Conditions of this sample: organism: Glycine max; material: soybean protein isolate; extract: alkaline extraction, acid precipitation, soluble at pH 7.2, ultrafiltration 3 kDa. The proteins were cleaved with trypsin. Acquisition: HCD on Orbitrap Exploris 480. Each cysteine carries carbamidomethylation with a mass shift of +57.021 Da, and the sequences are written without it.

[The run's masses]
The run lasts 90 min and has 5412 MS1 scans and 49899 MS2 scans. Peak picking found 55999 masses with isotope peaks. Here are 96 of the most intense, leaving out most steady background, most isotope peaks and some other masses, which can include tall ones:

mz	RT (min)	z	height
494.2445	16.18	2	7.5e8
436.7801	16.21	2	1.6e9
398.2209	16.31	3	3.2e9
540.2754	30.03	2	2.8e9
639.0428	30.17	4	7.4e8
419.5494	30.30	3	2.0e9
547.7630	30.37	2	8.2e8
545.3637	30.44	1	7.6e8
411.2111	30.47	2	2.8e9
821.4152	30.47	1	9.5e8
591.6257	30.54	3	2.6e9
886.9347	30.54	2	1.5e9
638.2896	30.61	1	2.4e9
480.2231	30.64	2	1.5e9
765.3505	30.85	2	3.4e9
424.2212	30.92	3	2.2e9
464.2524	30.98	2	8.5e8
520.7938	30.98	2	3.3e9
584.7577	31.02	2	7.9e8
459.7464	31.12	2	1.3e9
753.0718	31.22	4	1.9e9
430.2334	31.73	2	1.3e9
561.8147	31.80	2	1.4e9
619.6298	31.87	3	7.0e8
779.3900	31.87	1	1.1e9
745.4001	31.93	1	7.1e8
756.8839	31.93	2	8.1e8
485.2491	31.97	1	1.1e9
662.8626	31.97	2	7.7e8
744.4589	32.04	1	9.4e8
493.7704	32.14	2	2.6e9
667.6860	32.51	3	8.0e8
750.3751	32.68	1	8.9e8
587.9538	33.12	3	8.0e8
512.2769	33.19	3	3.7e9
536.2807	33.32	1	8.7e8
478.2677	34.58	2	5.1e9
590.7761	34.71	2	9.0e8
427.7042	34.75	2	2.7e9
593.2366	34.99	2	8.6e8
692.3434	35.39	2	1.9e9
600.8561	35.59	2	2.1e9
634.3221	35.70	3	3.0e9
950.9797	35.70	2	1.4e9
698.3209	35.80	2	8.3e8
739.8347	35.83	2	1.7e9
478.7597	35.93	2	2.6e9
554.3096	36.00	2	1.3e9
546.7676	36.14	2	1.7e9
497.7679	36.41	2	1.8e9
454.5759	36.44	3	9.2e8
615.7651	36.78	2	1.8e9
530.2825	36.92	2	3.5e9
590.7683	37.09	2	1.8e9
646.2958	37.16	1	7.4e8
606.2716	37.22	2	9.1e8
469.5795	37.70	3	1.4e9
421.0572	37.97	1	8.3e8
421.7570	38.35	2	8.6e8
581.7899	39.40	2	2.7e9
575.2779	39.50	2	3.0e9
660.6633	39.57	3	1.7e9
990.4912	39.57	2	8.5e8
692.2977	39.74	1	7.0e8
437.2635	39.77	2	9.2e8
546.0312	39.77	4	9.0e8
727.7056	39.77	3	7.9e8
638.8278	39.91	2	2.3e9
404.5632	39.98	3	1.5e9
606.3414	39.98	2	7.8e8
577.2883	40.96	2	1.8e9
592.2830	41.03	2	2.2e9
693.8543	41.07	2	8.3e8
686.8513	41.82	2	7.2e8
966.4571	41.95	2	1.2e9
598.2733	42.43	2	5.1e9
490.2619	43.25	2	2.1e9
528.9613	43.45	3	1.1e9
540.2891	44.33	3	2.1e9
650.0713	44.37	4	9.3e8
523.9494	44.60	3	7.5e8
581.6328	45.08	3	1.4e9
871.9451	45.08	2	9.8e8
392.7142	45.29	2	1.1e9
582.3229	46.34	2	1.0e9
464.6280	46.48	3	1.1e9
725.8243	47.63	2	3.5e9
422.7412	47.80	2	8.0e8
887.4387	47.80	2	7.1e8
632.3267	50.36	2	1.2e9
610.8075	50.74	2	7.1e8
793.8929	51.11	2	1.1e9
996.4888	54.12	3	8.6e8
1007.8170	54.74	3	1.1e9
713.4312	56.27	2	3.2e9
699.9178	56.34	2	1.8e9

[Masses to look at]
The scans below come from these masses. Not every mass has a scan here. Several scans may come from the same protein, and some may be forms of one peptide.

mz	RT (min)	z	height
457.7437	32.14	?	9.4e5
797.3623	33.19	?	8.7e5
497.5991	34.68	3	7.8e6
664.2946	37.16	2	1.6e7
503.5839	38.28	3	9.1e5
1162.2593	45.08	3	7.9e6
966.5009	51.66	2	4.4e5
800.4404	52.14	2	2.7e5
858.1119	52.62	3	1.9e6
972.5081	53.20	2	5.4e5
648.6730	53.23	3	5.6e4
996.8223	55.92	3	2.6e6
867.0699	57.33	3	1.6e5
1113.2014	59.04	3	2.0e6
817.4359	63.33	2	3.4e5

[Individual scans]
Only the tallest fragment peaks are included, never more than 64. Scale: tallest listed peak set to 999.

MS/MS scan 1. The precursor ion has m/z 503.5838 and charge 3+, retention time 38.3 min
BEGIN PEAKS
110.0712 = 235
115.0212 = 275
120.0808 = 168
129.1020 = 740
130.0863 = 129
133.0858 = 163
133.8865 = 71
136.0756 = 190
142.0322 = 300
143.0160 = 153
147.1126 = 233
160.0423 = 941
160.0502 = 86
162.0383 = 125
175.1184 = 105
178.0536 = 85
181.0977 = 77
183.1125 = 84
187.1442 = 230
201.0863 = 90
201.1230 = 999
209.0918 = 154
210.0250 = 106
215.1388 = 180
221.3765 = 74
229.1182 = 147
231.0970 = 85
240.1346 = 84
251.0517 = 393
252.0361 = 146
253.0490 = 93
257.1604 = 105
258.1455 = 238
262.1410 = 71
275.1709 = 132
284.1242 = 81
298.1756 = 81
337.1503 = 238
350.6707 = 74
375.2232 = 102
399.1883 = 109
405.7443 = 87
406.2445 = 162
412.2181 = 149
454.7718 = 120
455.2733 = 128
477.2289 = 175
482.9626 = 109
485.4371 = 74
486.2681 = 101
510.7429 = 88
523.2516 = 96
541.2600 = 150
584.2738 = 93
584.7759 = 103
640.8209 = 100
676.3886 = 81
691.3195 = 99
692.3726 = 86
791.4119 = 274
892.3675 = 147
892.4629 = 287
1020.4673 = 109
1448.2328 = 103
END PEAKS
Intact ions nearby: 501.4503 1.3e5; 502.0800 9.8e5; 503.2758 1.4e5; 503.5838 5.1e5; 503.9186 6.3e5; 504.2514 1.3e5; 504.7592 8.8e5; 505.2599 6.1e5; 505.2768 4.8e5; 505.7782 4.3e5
Proposed peptides:
  DLLFKDYHSDQK [firm, 98%]
From: Uncharacterized protein (LOC100170756, I1N628)
Annotation: {"a2": 201.1230, "y1-H2O": 129.1020, "y2-NH3": 258.1455, "immonium H": 110.0712, "y1": 147.1126, "immonium Y": 136.0756, "y4": 477.2289, "immonium F": 120.0808, "b2": 229.1182, "y2": 275.1709, "y1-NH3": 130.0863, "y8": 1020.4673, "y2-H2O": 257.1604, "y9++ M+1": 584.7759, "y10++": 640.8209, "y9++": 584.2738, "y8++": 510.7429}

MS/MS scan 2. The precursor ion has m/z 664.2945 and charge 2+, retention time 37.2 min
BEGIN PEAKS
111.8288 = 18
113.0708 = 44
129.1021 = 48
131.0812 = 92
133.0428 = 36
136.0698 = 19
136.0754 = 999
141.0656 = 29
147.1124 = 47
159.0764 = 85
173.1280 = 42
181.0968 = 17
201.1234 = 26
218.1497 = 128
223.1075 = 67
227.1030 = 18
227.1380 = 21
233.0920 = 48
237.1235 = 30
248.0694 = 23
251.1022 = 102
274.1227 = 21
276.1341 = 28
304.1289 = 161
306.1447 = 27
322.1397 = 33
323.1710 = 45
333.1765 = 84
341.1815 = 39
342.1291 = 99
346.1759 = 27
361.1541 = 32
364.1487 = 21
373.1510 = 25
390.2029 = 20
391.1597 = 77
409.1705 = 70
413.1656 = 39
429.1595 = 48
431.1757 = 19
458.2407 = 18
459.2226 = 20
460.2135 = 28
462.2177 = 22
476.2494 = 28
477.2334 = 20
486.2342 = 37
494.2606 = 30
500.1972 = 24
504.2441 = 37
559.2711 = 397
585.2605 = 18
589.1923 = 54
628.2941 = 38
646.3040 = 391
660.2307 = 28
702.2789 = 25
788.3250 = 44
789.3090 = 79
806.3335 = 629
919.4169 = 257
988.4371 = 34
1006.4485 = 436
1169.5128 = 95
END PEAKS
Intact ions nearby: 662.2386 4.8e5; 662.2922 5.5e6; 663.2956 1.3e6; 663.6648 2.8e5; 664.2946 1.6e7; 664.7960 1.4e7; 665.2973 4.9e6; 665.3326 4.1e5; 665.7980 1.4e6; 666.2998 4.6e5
Proposed peptides:
  GTYSLCSPEDAK [firm, 99%]
From: Acidic endochitinase (LOC547449, I1NH02)
Annotation: {"immonium Y": 136.0754, "y7": 806.3335, "y9": 1006.4485, "y5": 559.2711, "y6": 646.3040, "y8": 919.4169, "b3-H2O": 304.1289, "y2": 218.1497, "int(YS)": 251.1022, "int(PED)": 342.1291, "y10": 1169.5128, "a2": 131.0812, "b2": 159.0764, "y3": 333.1765, "y7-NH3": 789.3090, "b4-H2O": 391.1597, "b4": 409.1705, "int(YS-CO)": 223.1075, "y1-H2O": 129.1021, "int(YS-H2O)": 233.0920, "int(SPED)": 429.1595, "y1": 147.1124, "y7-H2O": 788.3250, "int(PEDA)": 413.1656, "y6-H2O": 628.2941, "b5-H2O": 504.2441, "immonium C(cam)": 133.0428, "y9-H2O": 988.4371, "b3": 322.1397, "int(SLC)": 361.1541, "b2-H2O": 141.0656, "y8++": 460.2135, "y2-NH3": 201.1234, "int(CS)": 248.0694, "y4": 462.2177, "int(LC)": 274.1227, "int(PE)": 227.1030, "y10++": 585.2605}

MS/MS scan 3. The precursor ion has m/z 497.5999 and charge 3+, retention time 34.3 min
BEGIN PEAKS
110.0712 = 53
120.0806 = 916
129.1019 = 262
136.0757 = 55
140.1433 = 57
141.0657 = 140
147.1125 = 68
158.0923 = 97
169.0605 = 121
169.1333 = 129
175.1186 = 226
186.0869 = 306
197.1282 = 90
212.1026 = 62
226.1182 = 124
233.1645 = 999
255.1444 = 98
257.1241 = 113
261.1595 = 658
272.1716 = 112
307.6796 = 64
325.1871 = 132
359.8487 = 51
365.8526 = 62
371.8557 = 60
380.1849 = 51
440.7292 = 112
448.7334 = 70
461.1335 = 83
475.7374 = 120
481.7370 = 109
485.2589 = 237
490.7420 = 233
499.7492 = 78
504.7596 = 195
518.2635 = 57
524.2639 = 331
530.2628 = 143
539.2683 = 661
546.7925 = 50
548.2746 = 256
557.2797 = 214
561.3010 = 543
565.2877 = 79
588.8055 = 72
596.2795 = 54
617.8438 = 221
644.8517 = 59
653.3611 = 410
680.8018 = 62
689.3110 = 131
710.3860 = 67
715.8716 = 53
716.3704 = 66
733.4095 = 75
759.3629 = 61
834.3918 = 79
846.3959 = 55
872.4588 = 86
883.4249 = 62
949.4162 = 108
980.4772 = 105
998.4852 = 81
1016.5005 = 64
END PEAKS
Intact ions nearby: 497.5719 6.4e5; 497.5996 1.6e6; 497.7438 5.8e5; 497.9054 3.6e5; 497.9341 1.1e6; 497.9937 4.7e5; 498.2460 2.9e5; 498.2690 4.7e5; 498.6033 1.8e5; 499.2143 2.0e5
Proposed peptides:
  ANALIQHEWRPR [good, 90%]
From: Uncharacterized protein (LOC100170756, I1N628)
Annotation: {"y8++": 561.3010, "y10++": 653.3611, "b2": 186.0869, "y1": 175.1186, "y9++": 617.8438, "y7++": 504.7596, "b2-NH3": 169.0605, "b3": 257.1241, "y6++": 440.7292, "y2": 272.1716, "y2-NH3": 255.1444, "a2": 158.0923, "y11++": 710.3860, "y4++": 307.6796, "y10-NH3++": 644.8517, "immonium H": 110.0712}

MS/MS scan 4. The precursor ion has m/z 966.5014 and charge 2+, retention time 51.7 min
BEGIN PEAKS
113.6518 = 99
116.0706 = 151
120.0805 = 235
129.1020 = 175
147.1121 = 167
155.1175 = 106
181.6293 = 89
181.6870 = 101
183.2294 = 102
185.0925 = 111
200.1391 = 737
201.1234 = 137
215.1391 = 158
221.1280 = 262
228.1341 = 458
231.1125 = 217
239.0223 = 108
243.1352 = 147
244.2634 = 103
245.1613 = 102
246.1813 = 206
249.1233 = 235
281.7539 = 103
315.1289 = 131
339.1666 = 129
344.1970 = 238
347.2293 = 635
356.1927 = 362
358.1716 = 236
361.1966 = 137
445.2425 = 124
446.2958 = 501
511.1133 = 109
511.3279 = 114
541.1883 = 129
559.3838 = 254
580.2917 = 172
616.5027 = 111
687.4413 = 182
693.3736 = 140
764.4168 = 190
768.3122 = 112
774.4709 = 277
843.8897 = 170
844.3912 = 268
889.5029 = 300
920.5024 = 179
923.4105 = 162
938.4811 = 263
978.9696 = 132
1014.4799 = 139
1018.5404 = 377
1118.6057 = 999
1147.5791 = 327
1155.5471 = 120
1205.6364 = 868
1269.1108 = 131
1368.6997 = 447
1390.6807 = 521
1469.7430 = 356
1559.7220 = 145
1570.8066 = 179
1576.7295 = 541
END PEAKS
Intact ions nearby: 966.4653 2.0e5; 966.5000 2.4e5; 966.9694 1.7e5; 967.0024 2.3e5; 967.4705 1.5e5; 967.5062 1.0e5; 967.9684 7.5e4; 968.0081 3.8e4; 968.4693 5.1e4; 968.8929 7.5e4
Proposed peptides:
  FTITTYSPTGVAITSSGTK [firm, 99%]
From: Uncharacterized protein (LOC100170756, I1N628)
Annotation: {"y12": 1118.6057, "y13": 1205.6364, "y14": 1368.6997, "y15": 1469.7430, "a2": 221.1280, "b3-H2O": 344.1970, "b2": 249.1233, "immonium F": 120.0805, "b2-H2O": 231.1125, "y8": 764.4168, "y10": 920.5024, "y16": 1570.8066, "y1-H2O": 129.1020, "y6": 580.2917, "y1": 147.1121, "y7": 693.3736, "b4-H2O": 445.2425}
Probable co-eluting peptide: NLQGENEEEDSGAIVTVK [z=2] - b2 228.1341, y2 246.1813, y3 347.2293, b3 356.1927, y4 446.2958, y5 559.3838, y7 687.4413, y8 774.4709, y9 889.5029, y10 1018.5404, y11 1147.5791, y15 1576.7295

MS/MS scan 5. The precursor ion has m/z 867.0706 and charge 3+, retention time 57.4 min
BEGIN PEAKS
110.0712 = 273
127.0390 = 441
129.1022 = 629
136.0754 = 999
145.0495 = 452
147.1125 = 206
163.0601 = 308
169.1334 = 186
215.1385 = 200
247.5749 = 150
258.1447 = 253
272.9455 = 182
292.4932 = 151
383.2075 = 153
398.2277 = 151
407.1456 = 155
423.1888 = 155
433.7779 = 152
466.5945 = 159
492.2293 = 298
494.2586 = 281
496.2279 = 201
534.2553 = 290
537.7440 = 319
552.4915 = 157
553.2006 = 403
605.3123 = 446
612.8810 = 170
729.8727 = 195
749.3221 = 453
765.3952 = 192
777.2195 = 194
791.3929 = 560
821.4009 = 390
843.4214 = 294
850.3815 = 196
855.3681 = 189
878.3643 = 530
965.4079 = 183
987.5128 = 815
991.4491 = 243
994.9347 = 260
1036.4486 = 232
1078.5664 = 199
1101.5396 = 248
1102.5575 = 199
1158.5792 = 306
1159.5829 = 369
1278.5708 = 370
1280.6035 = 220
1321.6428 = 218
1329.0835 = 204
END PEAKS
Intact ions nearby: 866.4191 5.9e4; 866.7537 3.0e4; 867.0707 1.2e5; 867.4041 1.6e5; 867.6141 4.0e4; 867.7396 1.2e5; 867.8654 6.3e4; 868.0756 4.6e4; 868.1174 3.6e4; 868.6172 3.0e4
Proposed peptides:
  DEHGNPVELTDAYGNPVWLTDEK [firm, 99%]
From: Dehydrin (LOC100787615, I1M0W1)
Annotation: {"immonium Y": 136.0754, "y8": 987.5128, "y1-H2O": 129.1022, "y6": 791.3929, "b8": 878.3643, "b7": 749.3221, "y5": 605.3123, "b5": 553.2006, "b12": 1278.5708, "y10 M+1": 1159.5829, "b10-H2O++": 537.7440, "y10": 1158.5792, "y4": 492.2293, "y8++": 494.2586, "immonium H": 110.0712, "y2-H2O": 258.1447, "b9": 991.4491, "y11": 1321.6428, "y1": 147.1125, "b9++": 496.2279, "int(LT)": 215.1385, "b16++": 855.3681, "int(PVW)": 383.2075}

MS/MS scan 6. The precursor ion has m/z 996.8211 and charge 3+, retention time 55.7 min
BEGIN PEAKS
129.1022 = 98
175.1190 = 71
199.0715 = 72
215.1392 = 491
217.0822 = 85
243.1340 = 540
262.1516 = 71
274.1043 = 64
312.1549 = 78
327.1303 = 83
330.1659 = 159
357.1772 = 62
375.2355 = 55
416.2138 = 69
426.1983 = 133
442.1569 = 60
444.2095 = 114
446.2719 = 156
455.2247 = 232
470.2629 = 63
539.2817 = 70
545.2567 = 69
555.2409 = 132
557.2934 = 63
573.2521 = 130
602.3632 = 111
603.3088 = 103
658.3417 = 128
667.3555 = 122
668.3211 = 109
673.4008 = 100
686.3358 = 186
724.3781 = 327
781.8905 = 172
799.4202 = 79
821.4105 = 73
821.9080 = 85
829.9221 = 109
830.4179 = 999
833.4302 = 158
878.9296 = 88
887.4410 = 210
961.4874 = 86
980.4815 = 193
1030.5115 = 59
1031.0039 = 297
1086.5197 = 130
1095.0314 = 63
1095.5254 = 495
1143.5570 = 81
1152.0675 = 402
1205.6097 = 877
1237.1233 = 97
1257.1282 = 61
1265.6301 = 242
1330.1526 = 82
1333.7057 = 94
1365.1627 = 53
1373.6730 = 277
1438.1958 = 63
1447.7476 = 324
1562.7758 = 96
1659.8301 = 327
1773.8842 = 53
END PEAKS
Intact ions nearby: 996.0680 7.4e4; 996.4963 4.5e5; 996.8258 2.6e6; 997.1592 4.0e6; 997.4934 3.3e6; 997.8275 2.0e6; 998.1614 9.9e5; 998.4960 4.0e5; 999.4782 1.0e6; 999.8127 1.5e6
Proposed peptides: no reliable match
Part of the spectrum fits: IESEGGLIETWNPNNKPFQCAGVALSR [z=3] - y1 175.1190, b2 243.1340, y2 262.1516, b3 330.1659, y3 375.2355, y4 446.2719, b6 573.2521, y6 602.3632, y7 673.4008, b7 686.3358, b8 799.4202, y8 833.4302, y9 961.4874, y11 1205.6097, y12 1333.7057, y13 1447.7476

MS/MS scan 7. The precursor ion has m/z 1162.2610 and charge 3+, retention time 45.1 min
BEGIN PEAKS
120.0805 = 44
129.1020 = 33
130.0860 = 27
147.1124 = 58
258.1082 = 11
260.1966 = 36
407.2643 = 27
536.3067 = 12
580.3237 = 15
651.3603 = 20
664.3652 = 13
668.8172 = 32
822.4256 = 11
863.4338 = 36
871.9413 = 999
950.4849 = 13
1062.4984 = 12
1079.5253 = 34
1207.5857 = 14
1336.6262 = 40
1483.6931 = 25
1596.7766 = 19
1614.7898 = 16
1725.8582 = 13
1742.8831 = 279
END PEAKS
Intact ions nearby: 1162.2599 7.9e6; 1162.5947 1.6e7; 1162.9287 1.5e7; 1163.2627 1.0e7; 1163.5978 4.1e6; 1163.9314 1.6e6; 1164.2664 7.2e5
Proposed peptides: no peptide assigned

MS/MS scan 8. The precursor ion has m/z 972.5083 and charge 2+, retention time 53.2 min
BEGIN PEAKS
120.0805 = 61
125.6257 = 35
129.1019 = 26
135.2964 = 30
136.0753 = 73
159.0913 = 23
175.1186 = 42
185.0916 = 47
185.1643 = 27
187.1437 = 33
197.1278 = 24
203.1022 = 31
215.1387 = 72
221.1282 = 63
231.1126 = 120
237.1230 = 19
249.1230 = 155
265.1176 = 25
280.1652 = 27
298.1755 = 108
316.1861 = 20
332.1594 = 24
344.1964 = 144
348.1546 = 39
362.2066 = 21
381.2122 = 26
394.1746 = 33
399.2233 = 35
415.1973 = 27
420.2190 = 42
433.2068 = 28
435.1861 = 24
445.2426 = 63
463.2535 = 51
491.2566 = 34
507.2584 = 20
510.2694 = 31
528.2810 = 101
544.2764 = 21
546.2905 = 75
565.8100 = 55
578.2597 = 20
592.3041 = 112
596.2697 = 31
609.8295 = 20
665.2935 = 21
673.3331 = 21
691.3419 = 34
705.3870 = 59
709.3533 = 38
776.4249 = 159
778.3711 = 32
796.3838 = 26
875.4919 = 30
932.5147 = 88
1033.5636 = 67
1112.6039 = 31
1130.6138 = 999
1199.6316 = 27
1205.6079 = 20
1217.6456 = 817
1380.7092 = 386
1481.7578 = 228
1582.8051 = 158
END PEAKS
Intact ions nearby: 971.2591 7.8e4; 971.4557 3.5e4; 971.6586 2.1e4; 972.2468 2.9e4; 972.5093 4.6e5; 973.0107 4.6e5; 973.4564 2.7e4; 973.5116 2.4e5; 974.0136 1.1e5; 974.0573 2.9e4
Proposed peptides:
  FTITTYSPTGVAITASGTR [firm, 99%]
From: a variant or close relative of Uncharacterized protein (LOC100170756, I1N628)
Annotation: {"y12": 1130.6138, "y13": 1217.6456, "y14": 1380.7092, "y15": 1481.7578, "y8": 776.4249, "y16": 1582.8051, "b2": 249.1230, "b3-H2O": 344.1964, "b2-H2O": 231.1126, "y6": 592.3041, "int(TIT-H2O)": 298.1755, "y10": 932.5147, "b5-H2O": 546.2905, "immonium Y": 136.0753, "int(TI)": 215.1387, "y11": 1033.5636, "a2": 221.1282, "b4-H2O": 445.2426, "immonium F": 120.0805, "y7": 705.3870, "y12++": 565.8100, "b4": 463.2535, "int(SP)": 185.0916, "y4": 420.2190, "y1": 175.1186, "int(YSP)": 348.1546, "b6-H2O": 709.3533, "y5": 491.2566, "int(TI-CO)": 187.1437, "y12-H2O": 1112.6039, "int(TT)": 203.1022, "y9": 875.4919, "y13-H2O": 1199.6316, "b7-H2O": 796.3838, "int(TY)": 265.1176, "int(TI-H2O)": 197.1278, "b3": 362.2066, "int(TIT)": 316.1861, "int(TY-CO)": 237.1230}

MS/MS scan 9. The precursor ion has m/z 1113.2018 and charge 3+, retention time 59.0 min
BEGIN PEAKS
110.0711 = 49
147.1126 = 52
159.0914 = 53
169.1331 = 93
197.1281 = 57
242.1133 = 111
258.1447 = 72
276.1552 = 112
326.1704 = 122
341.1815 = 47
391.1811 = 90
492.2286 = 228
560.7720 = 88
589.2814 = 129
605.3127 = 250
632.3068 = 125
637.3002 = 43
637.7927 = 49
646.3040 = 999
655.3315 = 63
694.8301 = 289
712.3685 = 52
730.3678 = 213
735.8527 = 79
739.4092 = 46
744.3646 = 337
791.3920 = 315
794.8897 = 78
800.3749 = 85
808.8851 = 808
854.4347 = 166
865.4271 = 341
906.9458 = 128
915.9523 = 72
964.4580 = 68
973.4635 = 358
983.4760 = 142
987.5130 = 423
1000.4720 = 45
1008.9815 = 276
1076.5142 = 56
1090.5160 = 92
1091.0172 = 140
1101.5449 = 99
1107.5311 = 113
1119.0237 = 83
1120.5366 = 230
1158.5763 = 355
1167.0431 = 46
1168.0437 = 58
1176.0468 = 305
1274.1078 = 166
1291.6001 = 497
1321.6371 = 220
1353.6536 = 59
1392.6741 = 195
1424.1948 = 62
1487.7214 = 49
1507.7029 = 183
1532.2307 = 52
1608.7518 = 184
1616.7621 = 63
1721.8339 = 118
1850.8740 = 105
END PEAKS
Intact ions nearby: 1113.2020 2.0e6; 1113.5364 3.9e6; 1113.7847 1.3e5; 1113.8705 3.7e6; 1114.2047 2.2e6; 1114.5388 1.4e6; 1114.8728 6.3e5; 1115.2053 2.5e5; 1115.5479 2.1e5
Compared with scan 5, the neutral mass is about 738.39 Da heavier. Shared peaks include that scan's y1, y4, y5, y6, y8, y10 and y11. Shifted by that mass, divided by the ion's charge: that scan's b5 to 1291.6001 (b11 here), b7 to 1487.7214 (b13 here), b8 to 1616.7621 (b14 here), b9++ to 865.4271 (b15++ here).
Proposed peptides:
  [+42.0106]-AQVELRDEHGNPVELTDAYGNPVWLTDEK [firm, 99%]
From: Dehydrin (LOC100787615, I1M0W1)
Annotation: {"b11++": 646.3040, "b14++": 808.8851, "b11": 1291.6001, "y8": 987.5130, "b17++": 973.4635, "y10": 1158.5763, "b15++": 865.4271, "b13++": 744.3646, "y6": 791.3920, "b21++": 1176.0468, "b12++": 694.8301, "b18++": 1008.9815, "y5": 605.3127, "b9": 1120.5366, "y4": 492.2286, "y11": 1321.6371, "y12": 1392.6741, "y14": 1608.7518, "y13": 1507.7029, "b7": 854.4347, "b23++": 1274.1078, "b8": 983.4760, "b19++ M+1": 1091.0172, "b10++": 589.2814, "b16-H2O++": 906.9458, "int(PVE)": 326.1704, "y15": 1721.8339, "prec-NH3+++": 1107.5311, "y2": 276.1552, "b2": 242.1133, "y16": 1850.8740, "int(PV-CO)": 169.1331, "b19++": 1090.5160, "y3": 391.1811, "b9++": 560.7720, "b14-NH3++": 800.3749, "b20++": 1119.0237, "b13-NH3++": 735.8527, "b16++": 915.9523, "y2-H2O": 258.1447, "b17-H2O++": 964.4580, "int(PVELTD)": 655.3315, "b14": 1616.7621, "int(PV)": 197.1281, "immonium W": 159.0914, "int(PVWLTD)": 712.3685, "y1": 147.1126, "b13": 1487.7214, "b11-NH3++": 637.7927, "immonium H": 110.0711, "b3": 341.1815, "b21-H2O++": 1167.0431, "b6": 739.4092, "b18-NH3++": 1000.4720, "b11-H2O++": 637.3002}

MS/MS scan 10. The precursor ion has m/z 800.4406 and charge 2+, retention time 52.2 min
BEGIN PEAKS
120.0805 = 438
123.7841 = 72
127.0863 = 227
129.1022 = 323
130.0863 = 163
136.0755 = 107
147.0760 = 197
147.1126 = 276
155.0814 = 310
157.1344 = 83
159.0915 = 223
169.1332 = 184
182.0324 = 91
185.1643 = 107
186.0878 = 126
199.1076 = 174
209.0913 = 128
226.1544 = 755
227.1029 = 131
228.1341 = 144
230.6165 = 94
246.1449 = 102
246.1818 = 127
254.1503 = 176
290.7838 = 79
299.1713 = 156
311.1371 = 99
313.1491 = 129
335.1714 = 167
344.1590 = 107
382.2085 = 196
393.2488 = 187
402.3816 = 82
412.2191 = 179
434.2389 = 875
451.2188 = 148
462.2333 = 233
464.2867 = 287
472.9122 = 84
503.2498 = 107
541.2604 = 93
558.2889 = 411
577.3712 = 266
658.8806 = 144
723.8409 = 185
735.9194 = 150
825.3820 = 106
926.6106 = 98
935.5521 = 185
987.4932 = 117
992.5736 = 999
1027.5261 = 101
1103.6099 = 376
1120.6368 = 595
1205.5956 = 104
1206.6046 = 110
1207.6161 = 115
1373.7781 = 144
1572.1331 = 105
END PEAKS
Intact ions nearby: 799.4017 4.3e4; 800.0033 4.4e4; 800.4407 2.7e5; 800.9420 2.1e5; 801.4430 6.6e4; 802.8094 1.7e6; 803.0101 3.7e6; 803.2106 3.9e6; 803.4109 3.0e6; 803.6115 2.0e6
Proposed peptides:
  EPGPVQGGTTVIAFVK [firm, 99%]
From: lactoylglutathione lyase (GLYI-7, I1KNE1)
Annotation: {"y10": 992.5736, "y11": 1120.6368, "immonium F": 120.0805, "y11-NH3": 1103.6099, "y1-H2O": 129.1022, "int(PG)": 155.0814, "y4": 464.2867, "y1": 147.1126, "y5": 577.3712, "b5-H2O": 462.2333, "int(PG-CO)": 127.0863, "int(GPVQ)": 382.2085, "y3": 393.2488, "y9": 935.5521, "int(GPV)": 254.1503, "a2": 199.1076, "y1-NH3": 130.0863, "y15++": 735.9194, "int(VQ)": 228.1341, "y14": 1373.7781, "y13++": 658.8806, "b2": 227.1029, "b2-H2O": 209.0913, "y2": 246.1818, "int(QG)": 186.0878, "int(QGGT)": 344.1590}

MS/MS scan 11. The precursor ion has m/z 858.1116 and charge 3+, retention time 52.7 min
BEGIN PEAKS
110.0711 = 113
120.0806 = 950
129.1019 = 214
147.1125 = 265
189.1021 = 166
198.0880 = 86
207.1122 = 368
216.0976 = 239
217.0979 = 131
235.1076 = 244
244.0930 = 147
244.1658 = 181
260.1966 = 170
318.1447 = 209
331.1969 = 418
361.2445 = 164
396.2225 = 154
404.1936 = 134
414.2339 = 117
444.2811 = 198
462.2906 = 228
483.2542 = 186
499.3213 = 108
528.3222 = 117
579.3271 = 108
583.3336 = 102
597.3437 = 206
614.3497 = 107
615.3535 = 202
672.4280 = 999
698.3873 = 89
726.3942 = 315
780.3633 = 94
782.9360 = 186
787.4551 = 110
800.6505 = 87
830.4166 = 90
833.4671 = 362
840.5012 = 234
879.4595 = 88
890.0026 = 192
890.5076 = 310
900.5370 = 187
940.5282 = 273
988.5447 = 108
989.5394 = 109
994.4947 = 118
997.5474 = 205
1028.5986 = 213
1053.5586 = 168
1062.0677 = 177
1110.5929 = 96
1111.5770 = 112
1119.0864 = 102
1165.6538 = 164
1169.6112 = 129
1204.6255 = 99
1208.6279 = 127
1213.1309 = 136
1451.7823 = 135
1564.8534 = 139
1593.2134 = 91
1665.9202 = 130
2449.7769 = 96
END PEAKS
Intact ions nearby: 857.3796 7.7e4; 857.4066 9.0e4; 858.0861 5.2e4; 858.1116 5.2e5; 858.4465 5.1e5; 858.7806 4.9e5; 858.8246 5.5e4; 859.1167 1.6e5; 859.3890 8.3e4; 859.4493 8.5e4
Proposed peptides:
  FSTNENTLTLGTQHQLDPLTTLK [firm, 99%]
From: a variant or close relative of Uncharacterized protein (LOC100170756, I1N628)
Annotation: {"y6": 672.4280, "immonium F": 120.0806, "a2": 207.1122, "y15++": 833.4671, "y13++": 726.3942, "y16++ M+1": 890.5076, "y17++": 940.5282, "y1": 147.1125, "b2": 235.1076, "int(TN)": 216.0976, "y4": 462.2906, "y1-H2O": 129.1019, "y9": 1028.5986, "b3-H2O": 318.1447, "y18++": 997.5474, "y4-H2O": 444.2811, "y16++": 890.0026, "y8": 900.5370, "y14++": 782.9360, "y19++": 1062.0677, "y2": 260.1966, "y19-NH3++": 1053.5586, "y10": 1165.6538, "y3": 361.2445, "int(NE)": 244.0930, "y14": 1564.8534, "y22++": 1213.1309, "y13": 1451.7823, "b2-H2O": 217.0979, "y15": 1665.9202, "y21++": 1169.6112, "immonium H": 110.0711, "y7": 787.4551, "y18-H2O++": 988.5447, "y10++": 583.3336, "y20++": 1119.0864, "int(TN-H2O)": 198.0880}

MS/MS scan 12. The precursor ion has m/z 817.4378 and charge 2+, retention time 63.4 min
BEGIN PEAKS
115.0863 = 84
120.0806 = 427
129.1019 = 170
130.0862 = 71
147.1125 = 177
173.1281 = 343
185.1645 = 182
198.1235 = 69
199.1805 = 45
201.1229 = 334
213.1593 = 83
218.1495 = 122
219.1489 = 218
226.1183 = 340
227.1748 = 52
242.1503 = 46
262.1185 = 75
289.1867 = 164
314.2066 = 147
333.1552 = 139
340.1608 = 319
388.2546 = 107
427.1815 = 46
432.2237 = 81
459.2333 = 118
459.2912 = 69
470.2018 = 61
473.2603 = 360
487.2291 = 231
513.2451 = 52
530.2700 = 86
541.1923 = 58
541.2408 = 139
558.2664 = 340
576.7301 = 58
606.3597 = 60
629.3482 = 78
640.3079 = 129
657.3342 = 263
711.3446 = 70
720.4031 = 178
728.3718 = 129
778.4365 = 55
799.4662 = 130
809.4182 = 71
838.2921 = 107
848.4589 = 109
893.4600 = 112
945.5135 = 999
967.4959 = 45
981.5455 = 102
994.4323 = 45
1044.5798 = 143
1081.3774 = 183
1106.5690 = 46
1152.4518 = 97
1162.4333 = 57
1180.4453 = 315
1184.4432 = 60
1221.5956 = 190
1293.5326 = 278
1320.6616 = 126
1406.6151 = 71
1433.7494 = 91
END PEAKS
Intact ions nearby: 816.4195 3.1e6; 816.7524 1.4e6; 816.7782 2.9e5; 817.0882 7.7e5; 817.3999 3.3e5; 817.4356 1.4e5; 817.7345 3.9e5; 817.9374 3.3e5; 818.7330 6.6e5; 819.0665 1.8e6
Proposed peptides:
  TVLVDNVDFLEELK [firm, 99%]
From: lactoylglutathione lyase (GLYI-7, I1KNE1)
Annotation: {"immonium F": 120.0806, "a2": 173.1281, "b2": 201.1229, "y10": 1221.5956, "y1": 147.1125, "y1-H2O": 129.1019, "b3": 314.2066, "y11": 1320.6616, "y7": 893.4600, "y12": 1433.7494, "y1-NH3": 130.0862, "y6": 778.4365, "y9": 1106.5690}

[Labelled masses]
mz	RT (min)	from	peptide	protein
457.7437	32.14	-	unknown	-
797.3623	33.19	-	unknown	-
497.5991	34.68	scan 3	ANALIQHEWRPR	Uncharacterized protein (I1N628)
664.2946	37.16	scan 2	GTYSLCSPEDAK	Acidic endochitinase (I1NH02)
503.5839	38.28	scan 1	DLLFKDYHSDQK	Uncharacterized protein (I1N628)
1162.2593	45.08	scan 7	unknown	-
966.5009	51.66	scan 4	FTITTYSPTGVAITSSGTK	Uncharacterized protein (I1N628)
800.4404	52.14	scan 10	EPGPVQGGTTVIAFVK	GLYI-7
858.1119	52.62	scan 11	FSTNENTLTLGTQHQLDPLTTLK	a variant or close relative of Uncharacterized protein (I1N628)
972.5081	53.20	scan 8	FTITTYSPTGVAITASGTR	a variant or close relative of Uncharacterized protein (I1N628)
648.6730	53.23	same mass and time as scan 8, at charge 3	FTITTYSPTGVAITASGTR	a variant or close relative of Uncharacterized protein (I1N628)
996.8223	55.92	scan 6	unknown	-
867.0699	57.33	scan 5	DEHGNPVELTDAYGNPVWLTDEK	Dehydrin (I1M0W1)
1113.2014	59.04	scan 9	[+42.0106]-AQVELRDEHGNPVELTDAYGNPVWLTDEK	Dehydrin (I1M0W1)
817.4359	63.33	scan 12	TVLVDNVDFLEELK	GLYI-7

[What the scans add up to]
- Scans 1, 3, 4, 8 and 11: 5 peptides of Uncharacterized protein (LOC100170756, I1N628) or of its close relatives.
- Scans 5 and 9: 2 peptides of Dehydrin (LOC100787615, I1M0W1). These scans cover residues 2-30 of its 139 residues.
- Scans 10 and 12: 2 peptides of lactoylglutathione lyase (GLYI-7, I1KNE1). These scans cover residues 111-126 and 267-280 of its 280 residues.